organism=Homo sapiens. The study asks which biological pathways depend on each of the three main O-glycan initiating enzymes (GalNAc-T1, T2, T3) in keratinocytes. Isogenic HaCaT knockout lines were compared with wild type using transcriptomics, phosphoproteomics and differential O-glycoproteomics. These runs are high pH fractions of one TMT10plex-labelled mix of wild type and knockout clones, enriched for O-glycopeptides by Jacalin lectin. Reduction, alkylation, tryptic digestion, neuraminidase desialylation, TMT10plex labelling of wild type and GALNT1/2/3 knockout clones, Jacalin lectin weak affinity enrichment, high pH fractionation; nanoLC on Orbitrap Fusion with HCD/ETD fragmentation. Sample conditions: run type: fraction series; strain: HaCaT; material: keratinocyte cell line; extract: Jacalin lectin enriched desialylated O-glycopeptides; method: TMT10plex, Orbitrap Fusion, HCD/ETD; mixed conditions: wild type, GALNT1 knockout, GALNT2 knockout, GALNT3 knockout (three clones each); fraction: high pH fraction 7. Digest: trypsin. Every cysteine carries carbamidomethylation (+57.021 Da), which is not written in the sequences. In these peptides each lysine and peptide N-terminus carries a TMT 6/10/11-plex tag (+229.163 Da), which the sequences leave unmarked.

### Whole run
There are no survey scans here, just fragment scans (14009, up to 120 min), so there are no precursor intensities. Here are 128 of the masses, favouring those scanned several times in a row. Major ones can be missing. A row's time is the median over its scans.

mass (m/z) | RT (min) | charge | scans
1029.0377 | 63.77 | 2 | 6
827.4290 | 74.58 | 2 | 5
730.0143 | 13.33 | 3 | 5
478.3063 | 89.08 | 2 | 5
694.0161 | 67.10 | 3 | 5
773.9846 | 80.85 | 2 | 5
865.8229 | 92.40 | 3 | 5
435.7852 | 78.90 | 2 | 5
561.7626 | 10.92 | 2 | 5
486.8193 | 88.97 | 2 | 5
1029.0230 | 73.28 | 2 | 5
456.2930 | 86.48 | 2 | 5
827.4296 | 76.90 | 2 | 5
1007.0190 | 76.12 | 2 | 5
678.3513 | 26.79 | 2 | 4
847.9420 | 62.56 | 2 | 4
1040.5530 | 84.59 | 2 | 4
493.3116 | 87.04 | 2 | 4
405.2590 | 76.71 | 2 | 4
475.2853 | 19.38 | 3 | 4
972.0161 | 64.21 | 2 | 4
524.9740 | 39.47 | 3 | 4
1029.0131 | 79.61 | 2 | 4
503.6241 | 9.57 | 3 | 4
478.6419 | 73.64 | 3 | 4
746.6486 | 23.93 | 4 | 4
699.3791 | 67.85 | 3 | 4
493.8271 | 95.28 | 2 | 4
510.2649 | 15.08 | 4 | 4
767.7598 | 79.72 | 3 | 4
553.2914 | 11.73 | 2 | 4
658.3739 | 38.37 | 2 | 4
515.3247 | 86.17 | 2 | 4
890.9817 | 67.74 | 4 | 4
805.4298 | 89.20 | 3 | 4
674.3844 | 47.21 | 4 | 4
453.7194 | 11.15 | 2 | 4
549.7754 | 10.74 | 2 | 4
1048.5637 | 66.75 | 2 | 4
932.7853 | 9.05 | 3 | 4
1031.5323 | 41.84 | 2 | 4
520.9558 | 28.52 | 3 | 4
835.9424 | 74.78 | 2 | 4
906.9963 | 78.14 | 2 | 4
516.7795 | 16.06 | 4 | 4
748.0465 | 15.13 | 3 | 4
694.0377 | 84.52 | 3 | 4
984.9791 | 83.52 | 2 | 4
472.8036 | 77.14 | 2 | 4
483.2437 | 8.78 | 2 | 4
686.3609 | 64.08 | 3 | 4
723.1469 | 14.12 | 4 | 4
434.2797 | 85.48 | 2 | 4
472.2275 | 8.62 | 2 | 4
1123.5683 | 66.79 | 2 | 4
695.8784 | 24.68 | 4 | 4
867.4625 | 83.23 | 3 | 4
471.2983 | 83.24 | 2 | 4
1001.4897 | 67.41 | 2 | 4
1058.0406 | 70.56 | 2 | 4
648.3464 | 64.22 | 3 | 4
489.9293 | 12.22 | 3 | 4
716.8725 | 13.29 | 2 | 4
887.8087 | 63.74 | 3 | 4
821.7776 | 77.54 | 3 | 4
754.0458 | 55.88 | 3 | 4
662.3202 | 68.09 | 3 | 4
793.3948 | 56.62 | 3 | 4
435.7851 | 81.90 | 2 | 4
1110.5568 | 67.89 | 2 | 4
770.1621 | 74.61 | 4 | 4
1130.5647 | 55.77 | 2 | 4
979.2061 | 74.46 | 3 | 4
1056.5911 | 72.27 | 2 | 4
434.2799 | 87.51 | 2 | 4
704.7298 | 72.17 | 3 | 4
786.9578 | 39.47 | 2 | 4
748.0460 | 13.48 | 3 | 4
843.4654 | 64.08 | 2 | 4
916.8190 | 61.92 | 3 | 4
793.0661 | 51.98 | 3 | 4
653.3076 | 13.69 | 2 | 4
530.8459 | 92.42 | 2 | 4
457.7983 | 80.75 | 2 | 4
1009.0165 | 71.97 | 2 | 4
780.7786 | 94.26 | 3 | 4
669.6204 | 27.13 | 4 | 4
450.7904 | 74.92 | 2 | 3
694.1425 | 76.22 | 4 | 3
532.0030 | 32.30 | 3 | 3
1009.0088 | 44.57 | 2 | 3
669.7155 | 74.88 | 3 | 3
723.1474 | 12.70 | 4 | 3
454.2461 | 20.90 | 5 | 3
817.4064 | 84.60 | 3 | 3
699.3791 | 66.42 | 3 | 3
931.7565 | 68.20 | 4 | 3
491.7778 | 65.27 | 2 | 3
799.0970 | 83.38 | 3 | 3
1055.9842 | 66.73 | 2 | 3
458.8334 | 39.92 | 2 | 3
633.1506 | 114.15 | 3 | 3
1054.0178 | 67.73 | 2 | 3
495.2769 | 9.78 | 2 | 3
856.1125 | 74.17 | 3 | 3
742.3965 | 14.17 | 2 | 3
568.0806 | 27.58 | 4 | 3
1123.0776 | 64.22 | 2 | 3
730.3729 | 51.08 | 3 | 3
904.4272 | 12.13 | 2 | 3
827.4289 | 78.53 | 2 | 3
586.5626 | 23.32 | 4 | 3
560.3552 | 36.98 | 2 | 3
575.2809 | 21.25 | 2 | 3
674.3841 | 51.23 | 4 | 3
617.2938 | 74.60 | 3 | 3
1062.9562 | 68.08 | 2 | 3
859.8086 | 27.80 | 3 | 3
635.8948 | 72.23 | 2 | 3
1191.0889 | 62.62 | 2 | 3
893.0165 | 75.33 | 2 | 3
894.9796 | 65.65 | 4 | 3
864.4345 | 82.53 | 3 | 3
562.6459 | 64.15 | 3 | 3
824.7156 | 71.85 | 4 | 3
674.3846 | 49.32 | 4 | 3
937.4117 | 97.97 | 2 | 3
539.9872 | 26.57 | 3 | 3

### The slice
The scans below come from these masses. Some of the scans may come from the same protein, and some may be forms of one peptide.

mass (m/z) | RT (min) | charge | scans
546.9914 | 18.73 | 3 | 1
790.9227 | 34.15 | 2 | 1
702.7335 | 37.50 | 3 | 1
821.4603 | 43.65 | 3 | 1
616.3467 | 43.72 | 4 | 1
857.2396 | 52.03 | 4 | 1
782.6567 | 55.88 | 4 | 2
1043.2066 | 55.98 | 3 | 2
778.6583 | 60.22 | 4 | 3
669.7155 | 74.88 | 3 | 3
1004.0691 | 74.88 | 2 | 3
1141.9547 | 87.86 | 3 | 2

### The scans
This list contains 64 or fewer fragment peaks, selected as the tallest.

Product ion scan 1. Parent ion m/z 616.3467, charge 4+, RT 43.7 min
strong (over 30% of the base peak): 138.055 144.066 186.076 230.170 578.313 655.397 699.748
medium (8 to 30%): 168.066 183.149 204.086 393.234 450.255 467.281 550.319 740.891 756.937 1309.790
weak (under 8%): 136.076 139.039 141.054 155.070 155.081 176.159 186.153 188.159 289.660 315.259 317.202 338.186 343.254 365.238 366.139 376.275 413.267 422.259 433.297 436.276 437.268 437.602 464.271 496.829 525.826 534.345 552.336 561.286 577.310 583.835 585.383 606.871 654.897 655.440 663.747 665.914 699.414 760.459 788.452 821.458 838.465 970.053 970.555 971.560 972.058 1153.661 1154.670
Call: YGQPLPGYTTKGK + O-linked sugar of composition HexNAc1Hex1 (+365.132 Da) (site open)
Estimated probability: 90%
What each peak is: 136.076 -> imm Y, 138.055 -> HexNAc fragment, 144.066 -> HexNAc fragment, 155.081 -> PG internal, 168.066 -> HexNAc-2H2O, 186.076 -> HexNAc-H2O, 204.086 -> HexNAc, 230.170 -> intact tag, 365.238 -> a(1), 366.139 -> HexHexNAc, 376.275 -> y(1), 393.234 -> b(1), 422.259 -> a(2), 433.297 -> y(2), 437.268 -> y(8)^3, 437.602 -> y(8)^3+i, 450.255 -> b(2), 496.829 -> y(5)^2, 550.319 -> a(3), 561.286 -> b(3)-NH3, 578.313 -> b(3), 606.871 -> y(7)^2, 655.397 -> y(8)^2, 699.748 -> Y0^3, 760.459 -> y(10)^2, 788.452 -> b(5), 821.458 -> parent^3, 1309.790 -> y(8)

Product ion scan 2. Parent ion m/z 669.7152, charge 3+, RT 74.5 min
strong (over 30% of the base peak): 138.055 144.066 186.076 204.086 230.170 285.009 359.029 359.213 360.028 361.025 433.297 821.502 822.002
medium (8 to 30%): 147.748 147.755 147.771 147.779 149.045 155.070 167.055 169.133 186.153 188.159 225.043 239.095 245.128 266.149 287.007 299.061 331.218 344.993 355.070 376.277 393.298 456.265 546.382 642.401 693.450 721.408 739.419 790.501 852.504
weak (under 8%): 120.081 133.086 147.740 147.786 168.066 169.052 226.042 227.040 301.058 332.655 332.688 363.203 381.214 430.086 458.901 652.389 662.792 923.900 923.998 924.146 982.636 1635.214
Call: EPPVS(+365.13)LPFLGK
Estimated probability: 90%
What each peak is: 120.081 -> imm F, 138.055 -> HexNAc fragment, 144.066 -> HexNAc fragment, 168.066 -> HexNAc-2H2O, 186.076 -> HexNAc-H2O, 204.086 -> HexNAc, 230.170 -> intact tag, 331.218 -> a(1), 359.213 -> b(1), 376.277 -> y(1), 381.214 -> PPVS internal, 433.297 -> y(2), 456.265 -> b(2), 546.382 -> y(3), 642.401 -> y(10)^2, 652.389 -> b(4), 693.450 -> y(4), 721.408 -> b(5)-H2O, 739.419 -> b(5), 790.501 -> y(5), 821.502 -> Y0^2, 822.002 -> Y0^2+i, 852.504 -> b(6)

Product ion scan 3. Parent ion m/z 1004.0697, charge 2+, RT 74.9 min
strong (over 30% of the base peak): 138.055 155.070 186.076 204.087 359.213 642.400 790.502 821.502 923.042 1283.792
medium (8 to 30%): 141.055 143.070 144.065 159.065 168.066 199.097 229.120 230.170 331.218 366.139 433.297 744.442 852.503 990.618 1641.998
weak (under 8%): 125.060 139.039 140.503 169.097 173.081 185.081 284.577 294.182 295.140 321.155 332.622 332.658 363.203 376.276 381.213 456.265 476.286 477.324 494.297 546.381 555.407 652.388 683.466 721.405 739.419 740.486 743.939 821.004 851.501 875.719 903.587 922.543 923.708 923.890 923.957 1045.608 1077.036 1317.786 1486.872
Call: EPPVS(+365.13)LPFLGK
Estimated probability: 90%
What each peak is: 138.055 -> HexNAc fragment, 144.065 -> HexNAc fragment, 168.066 -> HexNAc-2H2O, 186.076 -> HexNAc-H2O, 204.087 -> HexNAc, 230.170 -> intact tag, 294.182 -> PPV internal, 331.218 -> a(1), 359.213 -> b(1), 366.139 -> HexHexNAc, 376.276 -> y(1), 381.213 -> PPVS internal, 433.297 -> y(2), 456.265 -> b(2), 494.297 -> PPVSL internal, 546.381 -> y(3), 642.400 -> y(10)^2, 652.388 -> b(4), 721.405 -> b(5)-H2O, 739.419 -> b(5), 790.502 -> y(5), 821.502 -> Y0^2, 852.503 -> b(6), 903.587 -> y(6), 923.042 -> Y1^2, 990.618 -> y(7), 1283.792 -> y(10), 1641.998 -> Y0

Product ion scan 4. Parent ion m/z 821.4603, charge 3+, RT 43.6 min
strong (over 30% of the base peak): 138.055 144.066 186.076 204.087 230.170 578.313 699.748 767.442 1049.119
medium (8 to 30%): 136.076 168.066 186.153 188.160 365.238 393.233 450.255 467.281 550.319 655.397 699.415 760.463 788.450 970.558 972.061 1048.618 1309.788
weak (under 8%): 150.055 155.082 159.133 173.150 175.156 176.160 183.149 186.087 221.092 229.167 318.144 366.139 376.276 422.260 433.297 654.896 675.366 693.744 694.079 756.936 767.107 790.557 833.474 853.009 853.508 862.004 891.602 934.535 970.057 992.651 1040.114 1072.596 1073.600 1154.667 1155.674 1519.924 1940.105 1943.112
Call: YGQPLPGYTTKGK and O-linked sugar of composition HexNAc1Hex1 (+365.132 Da), position not fixed by the fragments
Estimated probability: 90%
What each peak is: 136.076 -> imm Y, 138.055 -> HexNAc fragment, 144.066 -> HexNAc fragment, 155.082 -> PG internal, 168.066 -> HexNAc-2H2O, 186.076 -> HexNAc-H2O, 186.087 -> GQ internal, 204.087 -> HexNAc, 221.092 -> GY internal, 230.170 -> intact tag, 318.144 -> PGY internal, 365.238 -> a(1), 366.139 -> HexHexNAc, 376.276 -> y(1), 393.233 -> b(1), 422.260 -> a(2), 433.297 -> y(2), 450.255 -> b(2), 550.319 -> a(3), 578.313 -> b(3), 655.397 -> y(8)^2, 675.366 -> b(4), 699.748 -> Y0^3, 760.463 -> y(10)^2, 767.442 -> Y1^3, 788.450 -> b(5), 790.557 -> y(3), 853.009 -> y(12)^2, 853.508 -> y(12)^2+i, 891.602 -> y(4), 992.651 -> y(5), 1049.119 -> Y0^2, 1309.788 -> y(8), 1519.924 -> y(10)

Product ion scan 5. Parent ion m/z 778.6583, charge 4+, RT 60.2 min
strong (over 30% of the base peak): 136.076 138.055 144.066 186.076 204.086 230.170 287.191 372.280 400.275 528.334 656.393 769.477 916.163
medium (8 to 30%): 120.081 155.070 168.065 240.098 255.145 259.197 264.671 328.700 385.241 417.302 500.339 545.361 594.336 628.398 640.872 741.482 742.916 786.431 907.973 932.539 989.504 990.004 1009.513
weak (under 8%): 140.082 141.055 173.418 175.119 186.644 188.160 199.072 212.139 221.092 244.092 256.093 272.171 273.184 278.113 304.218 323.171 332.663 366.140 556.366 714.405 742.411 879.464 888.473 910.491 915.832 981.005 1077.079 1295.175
Call: GIQQLYGGESGFPTKMPPQPR with O-linked sugar of composition HexNAc1Hex1 (+365.132 Da); the site is not settled
Estimated probability: 90%
What each peak is: 120.081 -> imm F, 136.076 -> imm Y, 138.055 -> HexNAc fragment, 144.066 -> HexNAc fragment, 168.065 -> HexNAc-2H2O, 175.119 -> y(1), 186.076 -> HexNAc-H2O, 204.086 -> HexNAc, 221.092 -> YG internal, 230.170 -> intact tag, 244.092 -> GGE internal, 255.145 -> y(2)-NH3, 259.197 -> a(1), 272.171 -> y(2), 278.113 -> YGG internal, 287.191 -> b(1), 323.171 -> PPQ internal, 366.140 -> HexHexNAc, 372.280 -> a(2), 400.275 -> b(2), 500.339 -> a(3), 528.334 -> b(3), 556.366 -> PTK internal, 594.336 -> y(5), 628.398 -> a(4), 640.872 -> y(9)^2, 656.393 -> b(4), 714.405 -> y(10)^2, 741.482 -> a(5), 742.916 -> y(11)^2, 769.477 -> b(5), 786.431 -> y(12)^2, 879.464 -> y(14)^2, 907.973 -> y(15)^2, 916.163 -> Y0^3, 932.539 -> b(6), 989.504 -> y(16)^2, 990.004 -> y(16)^2+i, 1077.079 -> b(16)^2

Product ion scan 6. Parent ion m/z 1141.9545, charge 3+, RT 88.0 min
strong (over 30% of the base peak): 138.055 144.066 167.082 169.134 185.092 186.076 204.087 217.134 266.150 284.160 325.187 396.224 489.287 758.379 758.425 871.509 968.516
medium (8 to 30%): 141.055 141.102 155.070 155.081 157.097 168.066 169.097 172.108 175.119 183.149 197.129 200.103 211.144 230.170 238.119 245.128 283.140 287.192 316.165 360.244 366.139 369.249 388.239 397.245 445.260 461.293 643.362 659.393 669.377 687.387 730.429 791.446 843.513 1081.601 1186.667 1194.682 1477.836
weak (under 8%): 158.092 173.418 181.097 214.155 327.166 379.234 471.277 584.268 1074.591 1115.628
Call: no peptide assigned

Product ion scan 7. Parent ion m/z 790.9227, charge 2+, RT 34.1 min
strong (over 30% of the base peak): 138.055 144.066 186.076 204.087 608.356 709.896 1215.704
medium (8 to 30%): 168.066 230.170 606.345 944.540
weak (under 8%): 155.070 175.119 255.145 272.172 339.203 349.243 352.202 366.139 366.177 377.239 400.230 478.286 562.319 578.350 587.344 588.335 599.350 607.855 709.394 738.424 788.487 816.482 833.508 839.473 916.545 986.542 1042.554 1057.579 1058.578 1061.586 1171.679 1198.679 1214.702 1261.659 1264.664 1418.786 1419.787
Call: FT(+365.13)QPLQPR
Estimated probability: 90%
What each peak is: 138.055 -> HexNAc fragment, 144.066 -> HexNAc fragment, 168.066 -> HexNAc-2H2O, 175.119 -> y(1), 186.076 -> HexNAc-H2O, 204.087 -> HexNAc, 230.170 -> intact tag, 255.145 -> y(2)-NH3, 272.172 -> y(2), 339.203 -> QPL internal, 349.243 -> a(1), 366.139 -> HexHexNAc, 377.239 -> b(1), 400.230 -> y(3), 478.286 -> b(2), 578.350 -> a(3), 588.335 -> b(3)-H2O, 606.345 -> b(3), 608.356 -> Y0^2, 709.896 -> Y1^2, 738.424 -> y(6), 788.487 -> a(5), 816.482 -> b(5), 839.473 -> y(7), 916.545 -> a(6), 944.540 -> b(6), 1215.704 -> Y0, 1418.786 -> Y1, 1419.787 -> Y1+i

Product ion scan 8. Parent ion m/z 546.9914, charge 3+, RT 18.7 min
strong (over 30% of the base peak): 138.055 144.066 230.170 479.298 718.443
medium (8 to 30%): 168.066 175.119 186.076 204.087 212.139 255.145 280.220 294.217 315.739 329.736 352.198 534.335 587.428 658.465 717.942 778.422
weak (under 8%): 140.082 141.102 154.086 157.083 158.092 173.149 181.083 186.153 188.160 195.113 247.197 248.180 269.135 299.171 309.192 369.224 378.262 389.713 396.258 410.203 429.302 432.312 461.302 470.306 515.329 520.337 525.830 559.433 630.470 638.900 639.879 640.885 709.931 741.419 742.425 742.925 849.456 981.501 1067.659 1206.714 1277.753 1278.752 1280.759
Call: KAPPS(+203.08)QPPR
Estimated probability: 90%
What each peak is: 138.055 -> HexNAc fragment, 144.066 -> HexNAc fragment, 158.092 -> y(1)-NH3, 168.066 -> HexNAc-2H2O, 175.119 -> y(1), 186.076 -> HexNAc-H2O, 195.113 -> PP internal, 204.087 -> HexNAc, 230.170 -> intact tag, 255.145 -> y(2)-NH3, 294.217 -> b(1)^2, 329.736 -> b(2)^2, 352.198 -> y(3)-NH3, 369.224 -> y(3), 378.262 -> b(3)^2, 389.713 -> y(7)^2, 410.203 -> PPSQ internal, 461.302 -> b(5)-H2O^2, 470.306 -> b(5)^2, 479.298 -> Y0^3, 534.335 -> b(6)^2, 559.433 -> a(1), 587.428 -> b(1), 630.470 -> a(2), 658.465 -> b(2), 718.443 -> Y0^2, 778.422 -> y(7), 849.456 -> y(8), 1067.659 -> b(6)

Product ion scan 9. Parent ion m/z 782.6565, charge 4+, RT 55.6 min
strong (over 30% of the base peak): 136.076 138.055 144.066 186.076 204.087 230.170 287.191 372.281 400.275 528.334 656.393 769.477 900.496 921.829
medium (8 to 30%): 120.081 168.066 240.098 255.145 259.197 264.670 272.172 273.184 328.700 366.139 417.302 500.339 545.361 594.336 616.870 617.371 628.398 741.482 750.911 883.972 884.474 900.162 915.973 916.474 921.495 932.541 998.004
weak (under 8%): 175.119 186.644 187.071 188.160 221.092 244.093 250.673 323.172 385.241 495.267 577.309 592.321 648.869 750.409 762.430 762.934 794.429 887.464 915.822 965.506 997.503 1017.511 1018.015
Call: GIQQLYGGESGFPTKM(+15.99)PPQPR with O-linked sugar of composition HexNAc1Hex1 (+365.132 Da) (unlocalised)
Estimated probability: 90%
What each peak is: 120.081 -> imm F, 136.076 -> imm Y, 138.055 -> HexNAc fragment, 144.066 -> HexNAc fragment, 168.066 -> HexNAc-2H2O, 175.119 -> y(1), 186.076 -> HexNAc-H2O, 187.071 -> GE internal, 204.087 -> HexNAc, 221.092 -> YG internal, 230.170 -> intact tag, 244.093 -> GGE internal, 255.145 -> y(2)-NH3, 259.197 -> a(1), 272.172 -> y(2), 287.191 -> b(1), 323.172 -> PPQ internal, 366.139 -> HexHexNAc, 372.281 -> a(2), 400.275 -> b(2), 500.339 -> a(3), 528.334 -> b(3), 577.309 -> y(5)-NH3, 594.336 -> y(5), 616.870 -> y(9)-CH4SO^2, 617.371 -> y(9)-CH4SO^2+i, 628.398 -> a(4), 648.869 -> y(9)^2, 656.393 -> b(4), 741.482 -> a(5), 750.911 -> y(11)^2, 762.430 -> y(12)-CH4SO^2, 762.934 -> y(12)-CH4SO^2+i, 769.477 -> b(5), 794.429 -> y(12)^2, 883.972 -> y(15)-CH4SO^2, 884.474 -> y(15)-CH4SO^2+i, 887.464 -> y(14)^2, 915.973 -> y(15)^2, 916.474 -> y(15)^2+i, 921.495 -> Y0^3, 921.829 -> Y0^3+i, 932.541 -> b(6), 965.506 -> y(16)-CH4SO^2, 997.503 -> y(16)^2, 998.004 -> y(16)^2+i

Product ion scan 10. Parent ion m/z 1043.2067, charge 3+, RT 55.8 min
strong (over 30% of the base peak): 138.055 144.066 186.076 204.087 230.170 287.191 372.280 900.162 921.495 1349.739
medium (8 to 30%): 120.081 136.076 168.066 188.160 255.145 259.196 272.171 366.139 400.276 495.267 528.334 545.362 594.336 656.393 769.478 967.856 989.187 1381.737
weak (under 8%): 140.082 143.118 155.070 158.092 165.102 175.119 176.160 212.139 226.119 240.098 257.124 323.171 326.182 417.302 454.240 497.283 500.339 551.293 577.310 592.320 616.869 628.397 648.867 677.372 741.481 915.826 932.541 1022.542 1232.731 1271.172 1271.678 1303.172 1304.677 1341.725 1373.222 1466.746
Call: GIQQLYGGESGFPTKM(+15.99)PPQPR and O-linked sugar of composition HexNAc1Hex1 (+365.132 Da), position not fixed by the fragments
Estimated probability: 90%
What each peak is: 120.081 -> imm F, 136.076 -> imm Y, 138.055 -> HexNAc fragment, 144.066 -> HexNAc fragment, 158.092 -> y(1)-NH3, 168.066 -> HexNAc-2H2O, 175.119 -> y(1), 186.076 -> HexNAc-H2O, 204.087 -> HexNAc, 226.119 -> PQ internal, 230.170 -> intact tag, 255.145 -> y(2)-NH3, 257.124 -> QQ internal, 259.196 -> a(1), 272.171 -> y(2), 287.191 -> b(1), 323.171 -> PPQ internal, 366.139 -> HexHexNAc, 372.280 -> a(2), 400.276 -> b(2), 497.283 -> y(4), 500.339 -> a(3), 528.334 -> b(3), 577.310 -> y(5)-NH3, 594.336 -> y(5), 616.869 -> y(9)-CH4SO^2, 628.397 -> a(4), 648.867 -> y(9)^2, 656.393 -> b(4), 677.372 -> y(6)-CH4SO, 741.481 -> a(5), 769.478 -> b(5), 921.495 -> Y0^3, 932.541 -> b(6), 989.187 -> Y1^3, 1232.731 -> y(9)-CH4SO, 1381.737 -> Y0^2, 1466.746 -> b(12)

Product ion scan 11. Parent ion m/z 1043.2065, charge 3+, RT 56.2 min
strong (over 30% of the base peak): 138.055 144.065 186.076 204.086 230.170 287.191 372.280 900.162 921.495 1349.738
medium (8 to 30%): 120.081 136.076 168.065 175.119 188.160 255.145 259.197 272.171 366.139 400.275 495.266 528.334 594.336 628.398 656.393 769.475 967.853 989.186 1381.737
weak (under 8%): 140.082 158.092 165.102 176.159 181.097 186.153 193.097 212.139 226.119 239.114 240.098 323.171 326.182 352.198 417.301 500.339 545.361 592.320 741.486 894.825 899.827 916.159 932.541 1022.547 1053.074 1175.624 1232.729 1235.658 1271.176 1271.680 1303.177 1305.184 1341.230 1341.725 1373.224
Call: GIQQLYGGESGFPTKM(+15.99)PPQPR, carrying O-linked sugar of composition HexNAc1Hex1 (+365.132 Da) at an undetermined site
Estimated probability: 90%
What each peak is: 120.081 -> imm F, 136.076 -> imm Y, 138.055 -> HexNAc fragment, 144.065 -> HexNAc fragment, 158.092 -> y(1)-NH3, 168.065 -> HexNAc-2H2O, 175.119 -> y(1), 186.076 -> HexNAc-H2O, 204.086 -> HexNAc, 226.119 -> PQ internal, 230.170 -> intact tag, 255.145 -> y(2)-NH3, 259.197 -> a(1), 272.171 -> y(2), 287.191 -> b(1), 323.171 -> PPQ internal, 366.139 -> HexHexNAc, 372.280 -> a(2), 400.275 -> b(2), 500.339 -> a(3), 528.334 -> b(3), 594.336 -> y(5), 628.398 -> a(4), 656.393 -> b(4), 741.486 -> a(5), 769.475 -> b(5), 921.495 -> Y0^3, 932.541 -> b(6), 989.186 -> Y1^3, 1175.624 -> b(9), 1232.729 -> y(9)-CH4SO, 1381.737 -> Y0^2

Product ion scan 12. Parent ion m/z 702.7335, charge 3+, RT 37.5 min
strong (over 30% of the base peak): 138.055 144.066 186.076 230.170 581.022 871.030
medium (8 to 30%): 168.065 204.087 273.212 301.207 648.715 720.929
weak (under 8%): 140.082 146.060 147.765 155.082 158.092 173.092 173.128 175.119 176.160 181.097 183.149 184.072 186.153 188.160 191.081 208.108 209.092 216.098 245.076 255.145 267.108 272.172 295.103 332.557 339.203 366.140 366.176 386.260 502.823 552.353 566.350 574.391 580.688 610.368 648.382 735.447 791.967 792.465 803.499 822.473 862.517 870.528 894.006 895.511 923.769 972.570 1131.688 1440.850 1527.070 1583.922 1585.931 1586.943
Call: APKFT(+365.13)QPLQPR
Estimated probability: 90%
What each peak is: 138.055 -> HexNAc fragment, 144.066 -> HexNAc fragment, 158.092 -> y(1)-NH3, 168.065 -> HexNAc-2H2O, 175.119 -> y(1), 186.076 -> HexNAc-H2O, 204.087 -> HexNAc, 230.170 -> intact tag, 255.145 -> y(2)-NH3, 272.172 -> y(2), 273.212 -> a(1), 301.207 -> b(1), 339.203 -> QPL internal, 366.140 -> HexHexNAc, 566.350 -> b(6)^2, 581.022 -> Y0^3, 610.368 -> y(5), 648.715 -> Y1^3, 720.929 -> y(10)^2, 735.447 -> b(9)^2, 871.030 -> Y0^2, 972.570 -> Y1^2, 1131.688 -> b(6), 1440.850 -> y(10)

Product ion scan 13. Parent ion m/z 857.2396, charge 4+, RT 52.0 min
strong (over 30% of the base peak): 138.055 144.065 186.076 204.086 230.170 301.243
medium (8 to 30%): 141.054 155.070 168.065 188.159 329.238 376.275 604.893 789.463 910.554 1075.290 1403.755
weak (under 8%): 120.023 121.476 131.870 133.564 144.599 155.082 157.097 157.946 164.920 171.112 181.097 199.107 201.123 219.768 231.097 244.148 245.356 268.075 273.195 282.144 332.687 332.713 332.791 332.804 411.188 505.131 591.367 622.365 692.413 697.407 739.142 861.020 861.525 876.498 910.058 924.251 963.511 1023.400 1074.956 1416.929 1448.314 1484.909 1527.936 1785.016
Call: not identified

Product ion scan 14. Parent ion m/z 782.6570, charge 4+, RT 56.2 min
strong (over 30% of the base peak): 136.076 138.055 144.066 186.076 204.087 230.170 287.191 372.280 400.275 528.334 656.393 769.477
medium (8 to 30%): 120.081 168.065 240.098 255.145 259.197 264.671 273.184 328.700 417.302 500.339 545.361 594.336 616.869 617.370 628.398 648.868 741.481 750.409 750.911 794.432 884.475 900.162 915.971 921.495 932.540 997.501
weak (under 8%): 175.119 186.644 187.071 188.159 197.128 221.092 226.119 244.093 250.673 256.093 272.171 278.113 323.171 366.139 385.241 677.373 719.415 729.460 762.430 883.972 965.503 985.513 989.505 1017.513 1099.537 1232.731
Call: GIQQLYGGESGFPTKM(+15.99)PPQPR, carrying O-linked sugar of composition HexNAc1Hex1 (+365.132 Da) at an undetermined site
Estimated probability: 90%
What each peak is: 120.081 -> imm F, 136.076 -> imm Y, 138.055 -> HexNAc fragment, 144.066 -> HexNAc fragment, 168.065 -> HexNAc-2H2O, 175.119 -> y(1), 186.076 -> HexNAc-H2O, 187.071 -> GE internal, 204.087 -> HexNAc, 221.092 -> YG internal, 226.119 -> PQ internal, 230.170 -> intact tag, 244.093 -> GGE internal, 255.145 -> y(2)-NH3, 259.197 -> a(1), 272.171 -> y(2), 278.113 -> YGG internal, 287.191 -> b(1), 323.171 -> PPQ internal, 366.139 -> HexHexNAc, 372.280 -> a(2), 400.275 -> b(2), 500.339 -> a(3), 528.334 -> b(3), 594.336 -> y(5), 616.869 -> y(9)-CH4SO^2, 617.370 -> y(9)-CH4SO^2+i, 628.398 -> a(4), 648.868 -> y(9)^2, 656.393 -> b(4), 677.373 -> y(6)-CH4SO, 741.481 -> a(5), 750.911 -> y(11)^2, 762.430 -> y(12)-CH4SO^2, 769.477 -> b(5), 794.432 -> y(12)^2, 883.972 -> y(15)-CH4SO^2, 884.475 -> y(15)-CH4SO^2+i, 915.971 -> y(15)^2, 921.495 -> Y0^3, 932.540 -> b(6), 965.503 -> y(16)-CH4SO^2, 997.501 -> y(16)^2, 1232.731 -> y(9)-CH4SO

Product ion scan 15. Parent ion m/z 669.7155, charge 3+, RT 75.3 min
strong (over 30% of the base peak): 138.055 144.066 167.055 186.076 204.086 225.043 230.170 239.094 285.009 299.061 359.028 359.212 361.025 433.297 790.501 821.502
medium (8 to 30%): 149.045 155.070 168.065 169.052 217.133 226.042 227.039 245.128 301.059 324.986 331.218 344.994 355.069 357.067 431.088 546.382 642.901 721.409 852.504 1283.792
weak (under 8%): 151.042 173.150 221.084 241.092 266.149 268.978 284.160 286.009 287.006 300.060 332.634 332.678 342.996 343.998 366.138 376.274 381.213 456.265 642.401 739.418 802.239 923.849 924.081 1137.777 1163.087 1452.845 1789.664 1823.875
Call: EPPVS(+365.13)LPFLGK
Estimated probability: 90%
What each peak is: 138.055 -> HexNAc fragment, 144.066 -> HexNAc fragment, 168.065 -> HexNAc-2H2O, 186.076 -> HexNAc-H2O, 204.086 -> HexNAc, 230.170 -> intact tag, 266.149 -> PVS-H2O internal, 284.160 -> PVS internal, 331.218 -> a(1), 359.212 -> b(1), 366.138 -> HexHexNAc, 376.274 -> y(1), 381.213 -> PPVS internal, 433.297 -> y(2), 456.265 -> b(2), 546.382 -> y(3), 642.401 -> y(10)^2, 721.409 -> b(5)-H2O, 739.418 -> b(5), 790.501 -> y(5), 821.502 -> Y0^2, 852.504 -> b(6), 1283.792 -> y(10)

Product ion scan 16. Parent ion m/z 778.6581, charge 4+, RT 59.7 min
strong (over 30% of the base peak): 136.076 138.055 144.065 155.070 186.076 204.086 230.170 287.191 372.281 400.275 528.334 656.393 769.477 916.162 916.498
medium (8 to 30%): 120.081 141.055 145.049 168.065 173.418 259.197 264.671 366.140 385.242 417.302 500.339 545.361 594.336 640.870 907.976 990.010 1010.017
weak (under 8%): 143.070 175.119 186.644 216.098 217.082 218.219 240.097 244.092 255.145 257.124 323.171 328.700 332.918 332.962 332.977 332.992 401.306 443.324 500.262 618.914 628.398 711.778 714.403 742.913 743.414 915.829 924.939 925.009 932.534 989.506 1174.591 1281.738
Call: GIQQLYGGESGFPTKMPPQPR plus O-linked sugar of composition HexNAc1Hex1 (+365.132 Da), site not determined
Estimated probability: 90%
What each peak is: 120.081 -> imm F, 136.076 -> imm Y, 138.055 -> HexNAc fragment, 144.065 -> HexNAc fragment, 168.065 -> HexNAc-2H2O, 175.119 -> y(1), 186.076 -> HexNAc-H2O, 204.086 -> HexNAc, 217.082 -> ES internal, 230.170 -> intact tag, 244.092 -> GGE internal, 255.145 -> y(2)-NH3, 257.124 -> QQ internal, 259.197 -> a(1), 287.191 -> b(1), 323.171 -> PPQ internal, 366.140 -> HexHexNAc, 372.281 -> a(2), 400.275 -> b(2), 500.339 -> a(3), 528.334 -> b(3), 594.336 -> y(5), 628.398 -> a(4), 640.870 -> y(9)^2, 656.393 -> b(4), 714.403 -> y(10)^2, 742.913 -> y(11)^2, 743.414 -> y(11)^2+i, 769.477 -> b(5), 907.976 -> y(15)^2, 916.162 -> Y0^3, 916.498 -> Y0^3+i, 932.534 -> b(6), 989.506 -> y(16)^2

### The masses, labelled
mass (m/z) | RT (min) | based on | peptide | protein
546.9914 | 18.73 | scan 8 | KAPPS(+203.08)QPPR | CNTN1
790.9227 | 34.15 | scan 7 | FT(+365.13)QPLQPR | DCBLD2
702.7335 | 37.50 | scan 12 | APKFT(+365.13)QPLQPR | DCBLD2
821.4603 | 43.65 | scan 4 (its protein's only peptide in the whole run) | YGQPLPGYTTKGK and O-linked sugar of composition HexNAc1Hex1 (+365.132 Da), position not fixed by the fragments | IGFBP3 (rests on one peptide)
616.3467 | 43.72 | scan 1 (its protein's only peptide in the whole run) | YGQPLPGYTTKGK + O-linked sugar of composition HexNAc1Hex1 (+365.132 Da) (site open) | IGFBP3 (rests on one peptide)
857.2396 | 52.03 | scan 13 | unknown | -
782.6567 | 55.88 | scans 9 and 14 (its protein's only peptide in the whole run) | GIQQLYGGESGFPTKM(+15.99)PPQPR with O-linked sugar of composition HexNAc1Hex1 (+365.132 Da); the site is not settled | MMP14 (rests on one peptide)
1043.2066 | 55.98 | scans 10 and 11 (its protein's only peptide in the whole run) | GIQQLYGGESGFPTKM(+15.99)PPQPR, carrying O-linked sugar of composition HexNAc1Hex1 (+365.132 Da) at an undetermined site | MMP14 (rests on one peptide)
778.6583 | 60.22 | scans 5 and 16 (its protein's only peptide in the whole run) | GIQQLYGGESGFPTKMPPQPR, carrying O-linked sugar of composition HexNAc1Hex1 (+365.132 Da) at an undetermined site | MMP14 (rests on one peptide)
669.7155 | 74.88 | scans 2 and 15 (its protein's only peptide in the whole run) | EPPVS(+365.13)LPFLGK | PIGO (rests on one peptide)
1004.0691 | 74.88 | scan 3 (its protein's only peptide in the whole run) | EPPVS(+365.13)LPFLGK | PIGO (rests on one peptide)
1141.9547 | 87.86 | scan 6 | unknown | -

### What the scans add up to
- Scans 7 and 12: 2 peptides of Discoidin, CUB and LCCL domain-containing protein 2 (DCBLD2, Q96PD2). These scans cover residues 486-496 of its 775 residues.